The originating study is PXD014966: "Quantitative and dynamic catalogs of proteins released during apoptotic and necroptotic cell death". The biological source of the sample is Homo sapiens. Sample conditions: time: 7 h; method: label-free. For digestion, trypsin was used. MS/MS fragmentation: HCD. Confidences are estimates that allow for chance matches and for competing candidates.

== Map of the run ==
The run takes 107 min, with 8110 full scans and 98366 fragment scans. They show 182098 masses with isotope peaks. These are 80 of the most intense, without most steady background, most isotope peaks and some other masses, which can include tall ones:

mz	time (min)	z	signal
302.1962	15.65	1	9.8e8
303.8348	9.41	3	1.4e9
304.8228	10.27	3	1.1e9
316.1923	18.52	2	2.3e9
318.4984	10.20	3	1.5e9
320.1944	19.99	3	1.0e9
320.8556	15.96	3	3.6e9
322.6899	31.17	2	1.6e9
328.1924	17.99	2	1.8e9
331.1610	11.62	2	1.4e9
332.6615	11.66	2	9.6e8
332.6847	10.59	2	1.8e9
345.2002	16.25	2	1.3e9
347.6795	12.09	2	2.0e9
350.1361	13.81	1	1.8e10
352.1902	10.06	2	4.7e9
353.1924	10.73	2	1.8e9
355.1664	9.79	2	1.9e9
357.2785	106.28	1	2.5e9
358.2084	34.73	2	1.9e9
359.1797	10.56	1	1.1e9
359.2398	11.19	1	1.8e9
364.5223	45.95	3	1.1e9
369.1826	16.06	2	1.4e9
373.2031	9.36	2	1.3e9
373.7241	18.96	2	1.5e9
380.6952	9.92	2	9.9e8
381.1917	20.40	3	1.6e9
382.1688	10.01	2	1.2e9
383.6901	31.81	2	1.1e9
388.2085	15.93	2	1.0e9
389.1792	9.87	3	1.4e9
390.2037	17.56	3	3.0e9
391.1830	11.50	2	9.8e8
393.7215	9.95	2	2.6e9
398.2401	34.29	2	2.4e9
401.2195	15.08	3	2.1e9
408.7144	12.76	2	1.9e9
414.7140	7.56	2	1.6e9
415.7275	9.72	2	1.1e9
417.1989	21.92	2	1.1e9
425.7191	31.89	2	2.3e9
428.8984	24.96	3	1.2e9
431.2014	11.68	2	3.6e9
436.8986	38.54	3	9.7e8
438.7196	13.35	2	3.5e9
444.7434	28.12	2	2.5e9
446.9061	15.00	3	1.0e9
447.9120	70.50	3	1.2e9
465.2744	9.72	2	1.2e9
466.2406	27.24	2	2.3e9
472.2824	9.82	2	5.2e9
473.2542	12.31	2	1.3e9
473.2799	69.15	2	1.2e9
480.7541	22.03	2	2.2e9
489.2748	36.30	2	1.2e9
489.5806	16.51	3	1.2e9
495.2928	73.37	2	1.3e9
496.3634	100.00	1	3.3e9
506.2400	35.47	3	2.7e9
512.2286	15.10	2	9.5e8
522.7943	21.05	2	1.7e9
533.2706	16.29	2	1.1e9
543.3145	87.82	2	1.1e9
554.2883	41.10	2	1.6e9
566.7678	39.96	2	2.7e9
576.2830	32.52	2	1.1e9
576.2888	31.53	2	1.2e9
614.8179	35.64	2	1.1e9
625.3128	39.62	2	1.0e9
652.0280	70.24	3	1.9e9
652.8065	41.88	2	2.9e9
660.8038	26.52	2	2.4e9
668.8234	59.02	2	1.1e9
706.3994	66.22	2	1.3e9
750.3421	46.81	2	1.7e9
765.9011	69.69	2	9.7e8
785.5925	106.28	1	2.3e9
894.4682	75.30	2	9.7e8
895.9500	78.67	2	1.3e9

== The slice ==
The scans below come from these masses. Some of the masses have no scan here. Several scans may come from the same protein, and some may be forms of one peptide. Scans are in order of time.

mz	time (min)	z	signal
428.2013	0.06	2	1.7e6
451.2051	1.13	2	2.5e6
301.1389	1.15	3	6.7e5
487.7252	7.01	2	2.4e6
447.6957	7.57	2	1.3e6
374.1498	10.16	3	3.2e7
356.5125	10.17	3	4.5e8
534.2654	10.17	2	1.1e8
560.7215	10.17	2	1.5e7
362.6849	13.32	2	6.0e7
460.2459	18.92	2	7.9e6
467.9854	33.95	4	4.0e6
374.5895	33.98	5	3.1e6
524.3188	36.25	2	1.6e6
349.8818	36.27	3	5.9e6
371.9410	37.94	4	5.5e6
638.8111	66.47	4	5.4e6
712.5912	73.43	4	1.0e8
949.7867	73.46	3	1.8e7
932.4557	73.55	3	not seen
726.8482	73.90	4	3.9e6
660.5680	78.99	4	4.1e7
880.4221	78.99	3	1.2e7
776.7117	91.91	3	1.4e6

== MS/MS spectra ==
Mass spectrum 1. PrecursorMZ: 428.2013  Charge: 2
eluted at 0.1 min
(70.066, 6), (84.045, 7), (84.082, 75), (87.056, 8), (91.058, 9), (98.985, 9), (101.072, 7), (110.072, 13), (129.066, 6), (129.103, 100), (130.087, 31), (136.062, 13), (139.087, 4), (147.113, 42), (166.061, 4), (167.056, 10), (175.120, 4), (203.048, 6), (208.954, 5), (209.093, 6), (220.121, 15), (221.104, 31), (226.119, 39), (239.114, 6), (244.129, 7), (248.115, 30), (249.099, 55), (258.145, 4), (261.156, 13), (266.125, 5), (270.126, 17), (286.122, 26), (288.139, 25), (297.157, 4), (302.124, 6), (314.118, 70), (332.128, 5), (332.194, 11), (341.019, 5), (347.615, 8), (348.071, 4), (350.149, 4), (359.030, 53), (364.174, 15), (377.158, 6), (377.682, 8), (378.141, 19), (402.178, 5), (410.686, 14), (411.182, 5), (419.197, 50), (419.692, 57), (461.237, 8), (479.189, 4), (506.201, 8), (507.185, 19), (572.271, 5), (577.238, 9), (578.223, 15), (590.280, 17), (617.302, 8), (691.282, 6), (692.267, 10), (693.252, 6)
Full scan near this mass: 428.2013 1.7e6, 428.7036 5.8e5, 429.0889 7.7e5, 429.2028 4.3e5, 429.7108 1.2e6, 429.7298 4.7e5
Fragment ions:
y1 +K	147.113
y2 +N	261.156
y3 +A	332.194
y4 +E	461.237
y5 +E	590.280
y6^2+ +H	364.174
b2 +QH	266.125
y1-H2O	129.103
y1-NH3	130.087
y2-NH3	244.129
y5-H2O	572.271
b2-H2O	248.115
b2-NH3	249.099
b3-H2O	377.158
b3-NH3	378.141
b4-H2O	506.201
b4-NH3	507.185
b5-H2O	577.238
b5-NH3	578.223
b6-H2O	691.282
b6-NH3	692.267
a1	101.072
precursor-H2O^2+	419.197
precursor-NH3^2+	419.692
E-H2O immonium	84.045
K-NH3 immonium	84.082
N immonium	87.056
H immonium	110.072
Candidates:
1. QHEEANK 0.99

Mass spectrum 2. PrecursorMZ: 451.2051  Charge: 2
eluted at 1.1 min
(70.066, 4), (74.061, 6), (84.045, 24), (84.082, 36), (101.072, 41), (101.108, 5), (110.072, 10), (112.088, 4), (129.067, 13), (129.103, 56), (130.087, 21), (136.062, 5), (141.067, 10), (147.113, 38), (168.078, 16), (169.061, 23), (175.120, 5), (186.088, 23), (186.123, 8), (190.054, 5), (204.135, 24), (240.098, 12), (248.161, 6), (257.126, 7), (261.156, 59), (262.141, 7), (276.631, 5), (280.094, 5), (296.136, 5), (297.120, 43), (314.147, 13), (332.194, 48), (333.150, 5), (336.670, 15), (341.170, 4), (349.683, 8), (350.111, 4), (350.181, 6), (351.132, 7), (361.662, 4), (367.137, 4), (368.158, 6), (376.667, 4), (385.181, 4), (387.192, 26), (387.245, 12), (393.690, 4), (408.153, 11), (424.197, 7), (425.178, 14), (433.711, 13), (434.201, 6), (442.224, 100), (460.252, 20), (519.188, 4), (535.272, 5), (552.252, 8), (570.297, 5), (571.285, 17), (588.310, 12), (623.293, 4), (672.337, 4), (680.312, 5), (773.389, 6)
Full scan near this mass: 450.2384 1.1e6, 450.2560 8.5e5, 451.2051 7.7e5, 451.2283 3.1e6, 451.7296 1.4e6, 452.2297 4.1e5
Fragment ions:
y1 +K	147.113
y2 +T	248.161
y5 +EAS	535.272
y6 +H	672.337
y6^2+	336.670
y7^2+ +N	393.690
b3 +DNH	367.137
y1-H2O	129.103
y1-NH3	130.087
y7-NH3^2+	385.181
b3-NH3	350.111
T immonium	74.061
E-H2O immonium	84.045
K-NH3 immonium	84.082
K immonium	101.108
H immonium	110.072
Candidates:
1. DNHEASTK 0.90

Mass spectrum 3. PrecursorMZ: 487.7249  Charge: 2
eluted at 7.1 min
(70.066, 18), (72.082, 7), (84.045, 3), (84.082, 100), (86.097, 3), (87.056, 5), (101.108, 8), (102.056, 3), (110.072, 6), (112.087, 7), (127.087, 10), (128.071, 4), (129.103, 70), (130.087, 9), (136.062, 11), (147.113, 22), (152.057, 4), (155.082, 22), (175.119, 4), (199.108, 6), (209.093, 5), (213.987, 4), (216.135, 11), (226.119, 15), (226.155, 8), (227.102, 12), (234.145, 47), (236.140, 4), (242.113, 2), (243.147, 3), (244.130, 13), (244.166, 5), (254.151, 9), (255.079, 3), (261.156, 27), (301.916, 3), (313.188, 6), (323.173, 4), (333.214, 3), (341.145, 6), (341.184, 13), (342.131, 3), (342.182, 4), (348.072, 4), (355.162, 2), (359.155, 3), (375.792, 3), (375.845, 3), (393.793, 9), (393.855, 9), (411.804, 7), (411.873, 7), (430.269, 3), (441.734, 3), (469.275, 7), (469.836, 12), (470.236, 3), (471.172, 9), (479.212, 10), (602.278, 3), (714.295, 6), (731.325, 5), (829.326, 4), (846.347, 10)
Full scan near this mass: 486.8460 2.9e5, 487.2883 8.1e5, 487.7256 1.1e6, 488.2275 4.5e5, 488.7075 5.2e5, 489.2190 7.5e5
Fragment ions:
y1 +K	147.113
y2 +N	261.156
y5 +DPE	602.278
y6 +E	731.325
y7 +D	846.347
b2 +KD	244.130
b6	714.295
y1-H2O	129.103
y1-NH3	130.087
y2-H2O	243.147
y7-NH3	829.326
b2-H2O	226.119
b2-NH3	227.102
b3-H2O	355.162
b4-NH3	471.172
a1	101.108
a2	216.135
precursor-NH3^2+	479.212
internal-PEN	341.145
internal-EDP	342.131
P immonium	70.066
E-H2O immonium	84.045
K-NH3 immonium	84.082
N immonium	87.056
E immonium	102.056
Candidates:
1. KDEDPENK 0.99

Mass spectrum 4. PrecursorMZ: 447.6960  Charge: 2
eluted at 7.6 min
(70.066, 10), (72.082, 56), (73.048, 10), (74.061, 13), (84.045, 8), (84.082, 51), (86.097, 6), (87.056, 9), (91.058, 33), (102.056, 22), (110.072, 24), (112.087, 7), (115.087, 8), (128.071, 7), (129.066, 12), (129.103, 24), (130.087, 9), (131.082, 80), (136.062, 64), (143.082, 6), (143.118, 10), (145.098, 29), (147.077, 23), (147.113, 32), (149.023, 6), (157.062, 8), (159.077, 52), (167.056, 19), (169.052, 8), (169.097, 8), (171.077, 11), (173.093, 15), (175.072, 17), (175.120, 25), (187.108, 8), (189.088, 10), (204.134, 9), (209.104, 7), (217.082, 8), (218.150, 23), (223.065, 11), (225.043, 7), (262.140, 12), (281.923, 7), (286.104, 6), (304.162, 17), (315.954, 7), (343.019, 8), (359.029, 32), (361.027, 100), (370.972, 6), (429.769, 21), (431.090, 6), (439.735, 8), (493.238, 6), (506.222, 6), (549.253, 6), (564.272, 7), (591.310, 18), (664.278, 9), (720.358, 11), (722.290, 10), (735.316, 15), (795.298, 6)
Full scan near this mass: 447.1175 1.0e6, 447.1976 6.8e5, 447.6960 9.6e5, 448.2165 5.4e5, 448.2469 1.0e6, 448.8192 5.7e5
Fragment ions:
y1 +K	147.113
y2 +A	218.150
y5 +DSE	549.253
y6 +D	664.278
y7 +A	735.316
b2 +SA	159.077
y1-H2O	129.103
y1-NH3	130.087
y4-NH3^2+	209.104
a2	131.082
E-H2O immonium	84.045
K-NH3 immonium	84.082
E immonium	102.056
Candidates:
1. SAADDSEAK via the M+1 peak 0.80
2. anything else 0.20

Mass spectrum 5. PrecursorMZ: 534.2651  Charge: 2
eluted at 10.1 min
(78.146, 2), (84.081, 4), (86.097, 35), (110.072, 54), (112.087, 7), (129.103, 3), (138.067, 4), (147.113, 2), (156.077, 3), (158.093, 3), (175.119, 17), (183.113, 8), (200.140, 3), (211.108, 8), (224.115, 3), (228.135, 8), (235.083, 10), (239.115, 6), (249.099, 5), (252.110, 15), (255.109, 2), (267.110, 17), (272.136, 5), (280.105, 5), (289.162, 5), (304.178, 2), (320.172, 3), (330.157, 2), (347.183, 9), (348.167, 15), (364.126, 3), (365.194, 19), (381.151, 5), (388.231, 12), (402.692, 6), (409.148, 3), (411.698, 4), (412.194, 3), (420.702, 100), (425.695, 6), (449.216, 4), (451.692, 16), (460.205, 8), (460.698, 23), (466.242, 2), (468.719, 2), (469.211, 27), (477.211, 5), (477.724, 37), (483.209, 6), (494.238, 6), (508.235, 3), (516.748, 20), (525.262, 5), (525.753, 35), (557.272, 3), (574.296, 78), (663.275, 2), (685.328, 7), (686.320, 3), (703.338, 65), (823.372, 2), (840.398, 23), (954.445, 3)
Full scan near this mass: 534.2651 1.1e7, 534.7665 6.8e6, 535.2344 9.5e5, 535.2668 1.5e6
Fragment ions:
y1 +R	175.119
y2 +N	289.162
y3 +V	388.231
y5 +GE	574.296
y6 +E	703.338
y7 +H	840.398
y7^2+	420.702
y8 +N	954.445
y8^2+	477.724
b2 +IN	228.135
b3 +H	365.194
b4 +E	494.238
y1-NH3	158.093
y2-NH3	272.136
y5-NH3	557.272
y6-H2O	685.328
y7-NH3	823.372
y7-H2O^2+	411.698
y8-H2O^2+	468.719
y8-NH3^2+	469.211
b2-NH3	211.108
b3-H2O	347.183
b3-NH3	348.167
b4-NH3	477.211
b6-NH3	663.275
a2	200.140
a4	466.242
precursor-H2O^2+	525.262
precursor-NH3^2+	525.753
internal-NH-CO	224.115
internal-HE-CO	239.115
internal-HE-H2O	249.099
internal-NH	252.110
internal-HE	267.110
internal-NHE	381.151
L/I immonium	86.097
H immonium	110.072
R-NH3 immonium	112.087
Candidates:
1. INHEGEVNR 0.99

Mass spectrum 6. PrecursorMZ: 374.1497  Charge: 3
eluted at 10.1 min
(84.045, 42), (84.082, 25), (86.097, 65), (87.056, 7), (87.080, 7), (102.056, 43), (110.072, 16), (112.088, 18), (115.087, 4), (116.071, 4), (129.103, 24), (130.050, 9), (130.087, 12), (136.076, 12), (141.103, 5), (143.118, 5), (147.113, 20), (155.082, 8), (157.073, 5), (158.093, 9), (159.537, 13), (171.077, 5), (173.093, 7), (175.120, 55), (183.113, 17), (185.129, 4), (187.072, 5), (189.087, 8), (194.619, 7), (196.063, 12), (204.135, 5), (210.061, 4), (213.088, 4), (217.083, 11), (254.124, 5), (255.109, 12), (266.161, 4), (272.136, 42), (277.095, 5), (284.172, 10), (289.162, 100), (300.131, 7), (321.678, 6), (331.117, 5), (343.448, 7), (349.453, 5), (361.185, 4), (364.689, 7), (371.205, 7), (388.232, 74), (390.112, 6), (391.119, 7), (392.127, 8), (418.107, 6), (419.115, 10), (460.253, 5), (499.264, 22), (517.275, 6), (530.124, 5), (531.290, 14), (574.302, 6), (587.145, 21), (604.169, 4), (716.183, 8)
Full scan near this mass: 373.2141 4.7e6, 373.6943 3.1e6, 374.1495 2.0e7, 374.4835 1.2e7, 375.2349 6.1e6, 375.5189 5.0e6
Against scan 5, the neutral mass is about 52.91 Da heavier. Recurring here: scan 5's y1, y2, y3 and y5.
Fragment ions:
y1 +R	175.120
y2 +N	289.162
y3 +V	388.232
y3^2+	194.619
y4 +E	517.275
y5 +G	574.302
b5	604.169
y1-NH3	158.093
y2-NH3	272.136
y3-NH3	371.205
y4-H2O	499.264
b4-NH3	530.124
b5-NH3	587.145
b6-NH3	716.183
internal-GE	187.072
E-H2O immonium	84.045
L/I immonium	86.097
N immonium	87.056
E immonium	102.056
H immonium	110.072
R-NH3 immonium	112.088
Candidates:
1. INHEGEVNR plus an iron(III) ion in place of three protons (+52.911 Da), site not determined 0.90

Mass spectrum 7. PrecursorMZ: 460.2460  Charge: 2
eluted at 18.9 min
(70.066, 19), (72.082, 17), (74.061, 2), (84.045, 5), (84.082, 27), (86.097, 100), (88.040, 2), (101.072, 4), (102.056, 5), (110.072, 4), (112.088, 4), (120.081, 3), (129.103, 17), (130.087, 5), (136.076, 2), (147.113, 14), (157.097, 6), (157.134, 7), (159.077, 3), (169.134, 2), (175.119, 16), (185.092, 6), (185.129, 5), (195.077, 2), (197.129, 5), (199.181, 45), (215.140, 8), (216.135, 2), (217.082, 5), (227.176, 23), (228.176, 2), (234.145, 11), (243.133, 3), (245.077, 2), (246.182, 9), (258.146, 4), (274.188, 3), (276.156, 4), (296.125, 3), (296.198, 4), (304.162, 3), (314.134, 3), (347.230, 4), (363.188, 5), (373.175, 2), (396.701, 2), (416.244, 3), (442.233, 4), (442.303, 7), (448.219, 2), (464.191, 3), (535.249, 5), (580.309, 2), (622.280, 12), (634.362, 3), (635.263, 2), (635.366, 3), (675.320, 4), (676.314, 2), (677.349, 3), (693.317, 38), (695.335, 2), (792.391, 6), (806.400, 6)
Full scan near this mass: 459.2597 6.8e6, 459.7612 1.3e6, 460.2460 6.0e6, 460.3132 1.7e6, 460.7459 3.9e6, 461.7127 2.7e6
Fragment ions:
y1 +R	175.119
y4 +GTD	448.219
y5 +S	535.249
y6 +S	622.280
y7 +A	693.317
y8 +L	806.400
b2 +IL	227.176
a2	199.181
internal-LA-CO	157.134
internal-AS	159.077
internal-LA	185.129
internal-TD	217.082
T immonium	74.061
L/I immonium	86.097
D immonium	88.040
R-NH3 immonium	112.088
Candidates:
1. ILASSGTDR 0.99

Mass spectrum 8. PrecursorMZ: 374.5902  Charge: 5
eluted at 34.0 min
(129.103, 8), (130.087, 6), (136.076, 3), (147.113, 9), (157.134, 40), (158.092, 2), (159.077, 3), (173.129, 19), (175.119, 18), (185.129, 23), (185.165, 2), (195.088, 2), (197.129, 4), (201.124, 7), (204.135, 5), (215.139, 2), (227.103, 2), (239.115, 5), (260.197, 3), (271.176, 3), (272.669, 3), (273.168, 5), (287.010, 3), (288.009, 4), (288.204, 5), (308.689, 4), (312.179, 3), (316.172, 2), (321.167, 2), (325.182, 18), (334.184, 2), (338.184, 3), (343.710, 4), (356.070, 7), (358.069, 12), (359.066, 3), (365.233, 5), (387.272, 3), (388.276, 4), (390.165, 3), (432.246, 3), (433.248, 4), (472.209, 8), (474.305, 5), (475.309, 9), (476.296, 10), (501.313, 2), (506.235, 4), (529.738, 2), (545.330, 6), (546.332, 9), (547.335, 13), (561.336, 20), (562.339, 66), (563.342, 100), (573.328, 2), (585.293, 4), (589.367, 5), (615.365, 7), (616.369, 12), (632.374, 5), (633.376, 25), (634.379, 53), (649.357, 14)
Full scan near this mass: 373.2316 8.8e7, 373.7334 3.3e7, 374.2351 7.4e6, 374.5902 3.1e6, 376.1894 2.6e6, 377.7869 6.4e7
Fragment ions:
y1 +R	175.119
y2 +H	312.179
y3 +C[+57.0215]	472.209
y4 +L	585.293
b2 +LT	215.139
y1-NH3	158.092
b2-H2O	197.129
b3-H2O	334.184
Candidates:
1. LTHVPQGHDGELLC[+57.0215]HR 0.90

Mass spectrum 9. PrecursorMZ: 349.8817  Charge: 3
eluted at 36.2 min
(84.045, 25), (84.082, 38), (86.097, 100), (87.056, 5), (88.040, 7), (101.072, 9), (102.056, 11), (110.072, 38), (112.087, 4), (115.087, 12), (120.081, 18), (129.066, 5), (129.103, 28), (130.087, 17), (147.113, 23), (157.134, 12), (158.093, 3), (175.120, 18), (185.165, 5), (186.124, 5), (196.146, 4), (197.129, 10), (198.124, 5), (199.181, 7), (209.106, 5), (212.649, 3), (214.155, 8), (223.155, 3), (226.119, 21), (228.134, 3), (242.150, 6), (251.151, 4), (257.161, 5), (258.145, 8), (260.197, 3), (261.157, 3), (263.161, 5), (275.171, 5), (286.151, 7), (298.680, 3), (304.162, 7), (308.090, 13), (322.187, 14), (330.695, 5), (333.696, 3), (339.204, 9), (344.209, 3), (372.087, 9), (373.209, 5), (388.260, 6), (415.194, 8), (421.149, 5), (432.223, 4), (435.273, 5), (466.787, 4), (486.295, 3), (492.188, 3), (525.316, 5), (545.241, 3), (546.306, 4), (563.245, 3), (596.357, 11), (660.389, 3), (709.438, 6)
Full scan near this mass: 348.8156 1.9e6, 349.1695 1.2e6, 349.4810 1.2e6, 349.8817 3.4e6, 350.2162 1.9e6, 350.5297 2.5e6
Fragment ions:
y1 +K	147.113
y2 +Q	275.171
y3 +I	388.260
y4 +H	525.316
y4^2+	263.161
y5 +A	596.357
y5^2+	298.680
y6 +I	709.438
b2 +PQ	226.119
b3 +I	339.204
b6 +IAH	660.389
b6^2+	330.695
y1-H2O	129.103
y1-NH3	130.087
y2-H2O	257.161
y2-NH3	258.145
a2	198.124
precursor-NH3^3+	344.209
internal-AH	209.106
internal-QI-CO	214.155
internal-HI-CO	223.155
internal-QI	242.150
internal-HI	251.151
internal-IAH	322.187
internal-IIAH	435.273
Q-NH3 immonium	84.045
K-NH3 immonium	84.082
L/I immonium	86.097
Q immonium	101.072
H immonium	110.072
Candidates:
1. PQIIAHIQK 0.99

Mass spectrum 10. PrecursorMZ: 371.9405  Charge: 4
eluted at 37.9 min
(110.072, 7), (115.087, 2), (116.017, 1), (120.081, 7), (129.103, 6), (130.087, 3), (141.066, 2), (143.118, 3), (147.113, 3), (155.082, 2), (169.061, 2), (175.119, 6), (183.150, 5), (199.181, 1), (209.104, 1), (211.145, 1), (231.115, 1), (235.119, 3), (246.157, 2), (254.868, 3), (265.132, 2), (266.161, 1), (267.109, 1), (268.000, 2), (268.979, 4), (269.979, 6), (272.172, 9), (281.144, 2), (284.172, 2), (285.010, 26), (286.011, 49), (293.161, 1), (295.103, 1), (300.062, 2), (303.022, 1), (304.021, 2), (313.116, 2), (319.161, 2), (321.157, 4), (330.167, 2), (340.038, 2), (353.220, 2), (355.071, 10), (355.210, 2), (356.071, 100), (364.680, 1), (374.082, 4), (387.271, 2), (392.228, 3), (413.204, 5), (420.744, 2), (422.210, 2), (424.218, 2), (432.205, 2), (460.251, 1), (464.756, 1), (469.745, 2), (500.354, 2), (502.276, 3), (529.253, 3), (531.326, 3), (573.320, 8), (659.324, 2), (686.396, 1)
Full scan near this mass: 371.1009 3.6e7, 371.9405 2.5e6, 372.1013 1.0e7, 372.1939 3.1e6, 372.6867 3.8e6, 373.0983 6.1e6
Fragment ions:
y1 +R	175.119
y2 +P	272.172
y3 +C[+57.0215]	432.205
y4 +P	529.253
y4^2+	265.132
b2 +PH	235.119
b6	659.324
b6^2+	330.167
b8^2+ +PS	422.210
b8-H2O^2+	413.204
b9-H2O^2+	469.745
H immonium	110.072
Candidates:
1. PHSSLHPSIPC[+57.0215]PR 0.90

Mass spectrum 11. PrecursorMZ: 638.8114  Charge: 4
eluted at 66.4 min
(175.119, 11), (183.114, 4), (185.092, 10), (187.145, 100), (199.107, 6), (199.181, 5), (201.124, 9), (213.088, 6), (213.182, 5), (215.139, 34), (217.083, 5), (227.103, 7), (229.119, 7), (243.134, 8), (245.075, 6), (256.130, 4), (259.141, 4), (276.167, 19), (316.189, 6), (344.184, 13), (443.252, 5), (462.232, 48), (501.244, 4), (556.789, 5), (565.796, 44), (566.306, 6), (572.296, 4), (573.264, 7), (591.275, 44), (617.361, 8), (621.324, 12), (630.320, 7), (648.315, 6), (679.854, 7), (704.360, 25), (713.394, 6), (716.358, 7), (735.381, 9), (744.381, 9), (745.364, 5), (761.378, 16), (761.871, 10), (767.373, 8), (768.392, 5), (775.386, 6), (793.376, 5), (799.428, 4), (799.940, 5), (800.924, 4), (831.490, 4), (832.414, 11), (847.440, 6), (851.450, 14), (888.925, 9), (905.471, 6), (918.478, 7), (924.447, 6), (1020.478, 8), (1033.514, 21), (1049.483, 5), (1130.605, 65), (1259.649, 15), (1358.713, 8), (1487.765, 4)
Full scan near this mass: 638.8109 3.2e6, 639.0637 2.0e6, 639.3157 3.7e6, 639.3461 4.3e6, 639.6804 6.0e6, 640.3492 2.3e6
Fragment ions: -
Candidates: none found

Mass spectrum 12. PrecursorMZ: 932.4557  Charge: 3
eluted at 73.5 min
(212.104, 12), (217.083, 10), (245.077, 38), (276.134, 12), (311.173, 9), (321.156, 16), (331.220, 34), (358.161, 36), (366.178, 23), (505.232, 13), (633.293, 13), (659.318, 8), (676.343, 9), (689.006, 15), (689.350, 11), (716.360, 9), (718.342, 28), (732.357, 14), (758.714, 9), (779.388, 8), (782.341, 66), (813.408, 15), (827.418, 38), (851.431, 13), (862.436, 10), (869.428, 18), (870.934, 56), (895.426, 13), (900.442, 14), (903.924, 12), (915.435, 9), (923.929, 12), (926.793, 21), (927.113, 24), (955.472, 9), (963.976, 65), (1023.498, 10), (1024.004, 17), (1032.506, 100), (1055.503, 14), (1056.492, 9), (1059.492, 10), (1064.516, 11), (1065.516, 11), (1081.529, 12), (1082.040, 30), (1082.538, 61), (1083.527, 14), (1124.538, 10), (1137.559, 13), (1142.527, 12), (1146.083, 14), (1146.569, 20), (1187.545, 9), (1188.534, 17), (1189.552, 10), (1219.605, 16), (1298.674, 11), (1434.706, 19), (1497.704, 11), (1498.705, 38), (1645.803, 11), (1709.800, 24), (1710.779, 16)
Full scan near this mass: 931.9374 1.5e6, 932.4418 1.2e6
Fragment ions:
y2 +RR	331.220
y15^2+	827.418
y16^2+ +S	870.934
y17^2+ +W	963.976
y18^2+ +H	1032.506
y19^2+ +V	1082.040
y21^2+ +FQ	1219.605
y21^3+	813.408
b2 +DE	245.077
b3 +I	358.161
b4 +F	505.232
b5 +Q	633.293
b6 +V	732.357
b8 +HW	1055.503
b9 +S	1142.527
y17-NH3^2+	955.472
y18-H2O^2+	1023.498
y20-NH3^2+	1137.559
a2	217.083
internal-FQ	276.134
y18-H2O^2+ isotope	1024.004
y19^2+ isotope	1082.538
Candidates:
1. DEIFQVHWSPHNETILASSGTDRR 0.90
Another precursor seems to contribute: GPPNPNVEYIPFDEM[+15.9949]K (2+, m/z 931.94): b4 366.178, b7 676.343, y6 782.341, y7 895.426, b10 1081.529, y12 1497.704

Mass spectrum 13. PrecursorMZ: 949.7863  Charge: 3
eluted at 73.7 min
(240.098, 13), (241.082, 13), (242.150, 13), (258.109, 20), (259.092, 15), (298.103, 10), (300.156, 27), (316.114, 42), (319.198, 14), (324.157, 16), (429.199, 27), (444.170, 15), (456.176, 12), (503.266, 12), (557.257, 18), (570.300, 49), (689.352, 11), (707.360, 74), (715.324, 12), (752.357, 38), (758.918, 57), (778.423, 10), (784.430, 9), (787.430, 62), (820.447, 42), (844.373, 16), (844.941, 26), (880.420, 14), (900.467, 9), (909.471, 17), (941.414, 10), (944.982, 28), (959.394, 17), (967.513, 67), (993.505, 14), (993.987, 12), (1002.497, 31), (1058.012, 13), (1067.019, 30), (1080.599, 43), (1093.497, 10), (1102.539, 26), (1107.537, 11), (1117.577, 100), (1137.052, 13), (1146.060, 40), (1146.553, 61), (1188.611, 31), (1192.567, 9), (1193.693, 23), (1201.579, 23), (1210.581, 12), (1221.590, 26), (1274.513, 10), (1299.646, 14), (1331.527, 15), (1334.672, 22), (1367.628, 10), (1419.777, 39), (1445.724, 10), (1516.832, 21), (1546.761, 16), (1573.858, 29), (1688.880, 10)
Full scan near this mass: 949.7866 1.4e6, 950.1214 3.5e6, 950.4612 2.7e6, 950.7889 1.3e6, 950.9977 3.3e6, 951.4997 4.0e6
Fragment ions:
y3 +TAK	319.198
y6 +GGH	570.300
y7 +H	707.360
y8 +I	820.447
y9 +F	967.513
y10 +L	1080.599
y11 +L	1193.693
y13 +PE	1419.777
y14 +P	1516.832
y14^2+	758.918
y15 +G	1573.858
y15^2+	787.430
y16 +D	1688.880
y16^2+	844.941
y17^2+ +E	909.471
y18^2+ +A	944.982
y19^2+ +D	1002.497
y20^2+ +E	1067.019
y21^2+ +A	1102.539
y22^2+ +S	1146.060
y26^2+	1367.628
b3 +IGE	300.156
b4 +E	429.199
b5 +Q	557.257
b7 +SA	715.324
b8 +E	844.373
b9 +D	959.394
b12 +AED	1274.513
b13 +G	1331.527
y7-H2O	689.352
y15-H2O^2+	778.423
y17-H2O^2+	900.467
y19-NH3^2+	993.987
y20-H2O^2+	1058.012
y22-H2O^2+	1137.052
y23-NH3^2+	1201.579
internal-EQ-H2O	240.098
internal-EE-H2O	241.082
internal-EQ	258.109
internal-EE	259.092
internal-GEE-H2O	298.103
internal-GEE	316.114
internal-PPE	324.157
internal-GEEQ	444.170
y22^2+ isotope	1146.553
Candidates:
1. IGEEQSAEDAEDGPPELLFIHGGHTAK 0.99

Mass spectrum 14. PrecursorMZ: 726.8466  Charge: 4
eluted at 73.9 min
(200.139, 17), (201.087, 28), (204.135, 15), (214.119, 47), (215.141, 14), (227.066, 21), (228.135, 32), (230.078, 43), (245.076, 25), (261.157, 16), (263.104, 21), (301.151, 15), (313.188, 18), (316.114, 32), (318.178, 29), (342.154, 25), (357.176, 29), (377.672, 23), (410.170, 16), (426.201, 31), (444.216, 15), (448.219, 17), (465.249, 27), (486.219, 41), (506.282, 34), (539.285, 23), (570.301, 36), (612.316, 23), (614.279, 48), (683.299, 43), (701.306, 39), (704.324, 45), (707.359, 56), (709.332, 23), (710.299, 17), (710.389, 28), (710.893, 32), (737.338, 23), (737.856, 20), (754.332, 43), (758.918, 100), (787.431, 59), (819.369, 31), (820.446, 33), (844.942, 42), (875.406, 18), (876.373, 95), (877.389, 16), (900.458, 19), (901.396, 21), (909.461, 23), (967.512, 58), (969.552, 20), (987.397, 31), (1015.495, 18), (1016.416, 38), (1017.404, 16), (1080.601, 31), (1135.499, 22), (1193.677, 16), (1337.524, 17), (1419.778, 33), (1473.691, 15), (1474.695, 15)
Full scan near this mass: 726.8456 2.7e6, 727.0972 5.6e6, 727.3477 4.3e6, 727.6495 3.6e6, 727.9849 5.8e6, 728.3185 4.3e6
Compared with scan 13, the neutral mass is about 57.02 Da heavier. Recurring here: that scan's y9, y10, y11, y13, y14^2+, y15^2+, y16^2+ and y17^2+. Shifted by that mass: scan 13's b3 to 357.176, b4 to 486.219, b5 to 614.279, b8 to 901.396, b9 to 1016.416.
Fragment ions:
y6	570.301
y7 +H	707.359
y8 +I	820.446
y9 +F	967.512
y10 +L	1080.601
y11 +L	1193.677
y13 +PE	1419.778
y13^2+	710.389
y14^2+ +P	758.918
y14^3+	506.282
y15^2+ +G	787.431
y16^2+ +D	844.942
y17^2+ +E	909.461
b2 +[+57.0215]-IG	228.135
b3 +E	357.176
b4 +E	486.219
b5 +Q	614.279
b6 +S	701.306
b8 +AE	901.396
b9 +D	1016.416
y17-H2O^2+	900.458
b6-H2O	683.299
b7-H2O	754.332
a2	200.139
internal-AE	201.087
internal-ED-H2O	227.066
internal-ED	245.076
internal-GEE	316.114
y13^2+ isotope	710.893
Candidates:
1. [+57.0215]-IGEEQSAEDAEDGPPELLFIHGGHTAK 0.75
2. anything else 0.25

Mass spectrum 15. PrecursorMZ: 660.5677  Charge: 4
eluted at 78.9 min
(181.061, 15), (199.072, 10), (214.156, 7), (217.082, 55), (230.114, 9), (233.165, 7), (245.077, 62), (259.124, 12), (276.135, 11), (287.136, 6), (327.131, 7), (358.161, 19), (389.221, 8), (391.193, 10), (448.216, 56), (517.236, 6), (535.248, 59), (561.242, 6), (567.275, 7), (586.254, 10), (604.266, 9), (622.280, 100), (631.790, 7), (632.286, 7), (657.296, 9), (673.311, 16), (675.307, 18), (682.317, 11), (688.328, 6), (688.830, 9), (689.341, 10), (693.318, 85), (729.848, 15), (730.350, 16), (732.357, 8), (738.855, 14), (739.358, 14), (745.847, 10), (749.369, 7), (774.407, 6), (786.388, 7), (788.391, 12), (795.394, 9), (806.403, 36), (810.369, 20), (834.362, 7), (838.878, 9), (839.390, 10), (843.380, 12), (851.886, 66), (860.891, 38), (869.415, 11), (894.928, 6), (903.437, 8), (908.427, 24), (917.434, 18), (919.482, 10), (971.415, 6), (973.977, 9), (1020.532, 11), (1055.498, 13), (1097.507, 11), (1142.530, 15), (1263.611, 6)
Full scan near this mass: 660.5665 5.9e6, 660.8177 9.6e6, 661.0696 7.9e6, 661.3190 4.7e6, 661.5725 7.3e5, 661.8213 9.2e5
Against scan 12, this peptide measures about 156.10 Da lighter. Recurring here: that scan's b2, b3, b6, b8 and b9. Moved by the same mass, divided by the ion's charge: scan 12's y15^2+ to 749.369 (y14^2+ here).
Fragment ions:
y3 +TDR	391.193
y4 +G	448.216
y5 +S	535.248
y6 +S	622.280
y7 +A	693.318
y8 +L	806.403
y9 +I	919.482
y10 +T	1020.532
y12 +NE	1263.611
y14^2+ +PH	749.369
b2 +DE	245.077
b3 +I	358.161
b6 +FQV	732.357
b7 +H	869.415
b8 +W	1055.498
b9 +S	1142.530
b11^2+ +PH	688.830
b12^2+ +N	745.847
b13^2+ +E	810.369
b14^2+ +T	860.891
b15^2+ +I	917.434
b16^2+ +L	973.977
y5-H2O	517.236
y5-H2O^2+	259.124
y6-H2O	604.266
y7-H2O	675.307
y8-H2O	788.391
b14-H2O^2+	851.886
b15-H2O^2+	908.427
a2	217.082
internal-FQ	276.135
internal-IFQ	389.221
Candidates:
1. DEIFQVHWSPHNETILASSGTDR 0.99

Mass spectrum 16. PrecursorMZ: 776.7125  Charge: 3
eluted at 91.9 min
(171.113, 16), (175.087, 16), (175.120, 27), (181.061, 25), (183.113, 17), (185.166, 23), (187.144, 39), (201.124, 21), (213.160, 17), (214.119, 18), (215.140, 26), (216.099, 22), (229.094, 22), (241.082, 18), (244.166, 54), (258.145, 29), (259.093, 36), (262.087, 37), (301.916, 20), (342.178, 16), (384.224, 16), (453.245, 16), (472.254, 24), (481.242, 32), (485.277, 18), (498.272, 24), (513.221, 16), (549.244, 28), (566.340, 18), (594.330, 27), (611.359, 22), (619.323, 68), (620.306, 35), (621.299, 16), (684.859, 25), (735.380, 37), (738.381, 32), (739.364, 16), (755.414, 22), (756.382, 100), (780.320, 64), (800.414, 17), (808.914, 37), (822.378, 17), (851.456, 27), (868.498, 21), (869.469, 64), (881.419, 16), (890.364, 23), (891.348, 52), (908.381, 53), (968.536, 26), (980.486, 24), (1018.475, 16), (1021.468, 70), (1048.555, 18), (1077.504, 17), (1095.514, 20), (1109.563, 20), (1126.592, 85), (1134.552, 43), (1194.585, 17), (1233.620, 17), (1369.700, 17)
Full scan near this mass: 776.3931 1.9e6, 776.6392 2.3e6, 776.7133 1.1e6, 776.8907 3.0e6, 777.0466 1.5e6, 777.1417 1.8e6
Fragment ions:
y7	780.320
y8 +Q	908.381
y9 +I	1021.468
y10 +L	1134.552
y11 +V	1233.620
b2 +TL	215.140
b5 +GNV	485.277
b10	1095.514
b11 +V	1194.585
y2-H2O	258.145
y8-H2O	890.364
y8-NH3	891.348
b10-H2O	1077.504
a2	187.144
a3	244.166
internal-AGS	216.099
internal-LGNV	384.224
Candidates:
1. TLGNVTYMSQVLIQC[+57.0215]AGSEEK 0.90

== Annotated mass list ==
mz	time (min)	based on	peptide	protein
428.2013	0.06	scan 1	QHEEANK	PSIP1
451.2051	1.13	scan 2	DNHEASTK	PSIP1
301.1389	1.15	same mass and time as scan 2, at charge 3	DNHEASTK	PSIP1
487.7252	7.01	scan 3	KDEDPENK	IK
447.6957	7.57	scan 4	SAADDSEAK via the M+1 peak (uncertain)	-
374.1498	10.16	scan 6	INHEGEVNR with an iron(III) ion in place of three protons (+52.911 Da) (unlocalised)	RBBP7 (or a close relative)
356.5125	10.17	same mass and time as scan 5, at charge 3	INHEGEVNR	RBBP7 (or a close relative)
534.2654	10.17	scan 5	INHEGEVNR	RBBP7 (or a close relative)
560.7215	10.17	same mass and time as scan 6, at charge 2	INHEGEVNR with an iron(III) ion in place of three protons (+52.911 Da); the site is not settled	RBBP7 (or a close relative)
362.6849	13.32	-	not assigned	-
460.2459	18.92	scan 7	ILASSGTDR	RBBP7 (or a close relative)
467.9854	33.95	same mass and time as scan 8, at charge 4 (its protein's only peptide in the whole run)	LTHVPQGHDGELLC[+57.0215]HR	MAN2B2 (rests on one peptide)
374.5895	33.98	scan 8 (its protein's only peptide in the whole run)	LTHVPQGHDGELLC[+57.0215]HR	MAN2B2 (rests on one peptide)
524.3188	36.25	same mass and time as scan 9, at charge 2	PQIIAHIQK	DNAAF10
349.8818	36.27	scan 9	PQIIAHIQK	DNAAF10
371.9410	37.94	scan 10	PHSSLHPSIPC[+57.0215]PR	STING1
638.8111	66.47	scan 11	not assigned	-
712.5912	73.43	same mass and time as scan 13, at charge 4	IGEEQSAEDAEDGPPELLFIHGGHTAK	RBBP7
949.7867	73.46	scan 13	IGEEQSAEDAEDGPPELLFIHGGHTAK	RBBP7
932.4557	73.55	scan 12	DEIFQVHWSPHNETILASSGTDRR	RBBP7
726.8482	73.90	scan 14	[+57.0215]-IGEEQSAEDAEDGPPELLFIHGGHTAK (uncertain)	RBBP7, if the peptide is right
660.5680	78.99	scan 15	DEIFQVHWSPHNETILASSGTDR	RBBP7
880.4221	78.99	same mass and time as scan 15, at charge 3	DEIFQVHWSPHNETILASSGTDR	RBBP7
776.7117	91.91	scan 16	TLGNVTYMSQVLIQC[+57.0215]AGSEEK	ARHGEF7 (or a close relative)

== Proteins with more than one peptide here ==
- Scans 1 and 2: 2 peptides of PC4 and SFRS1-interacting protein (PSIP1, O75475). These scans cover residues 449-455 and 502-509 of its 530 residues.
- Scans 5, 6, 7, 12, 13 and 15: 5 peptides of Histone-binding protein RBBP7 (RBBP7, Q16576). These scans cover residues 120-128, 317-340 and 349-375 of its 425 residues. 2 of the peptides could also come from a close relative. Scan 14 may belong here too.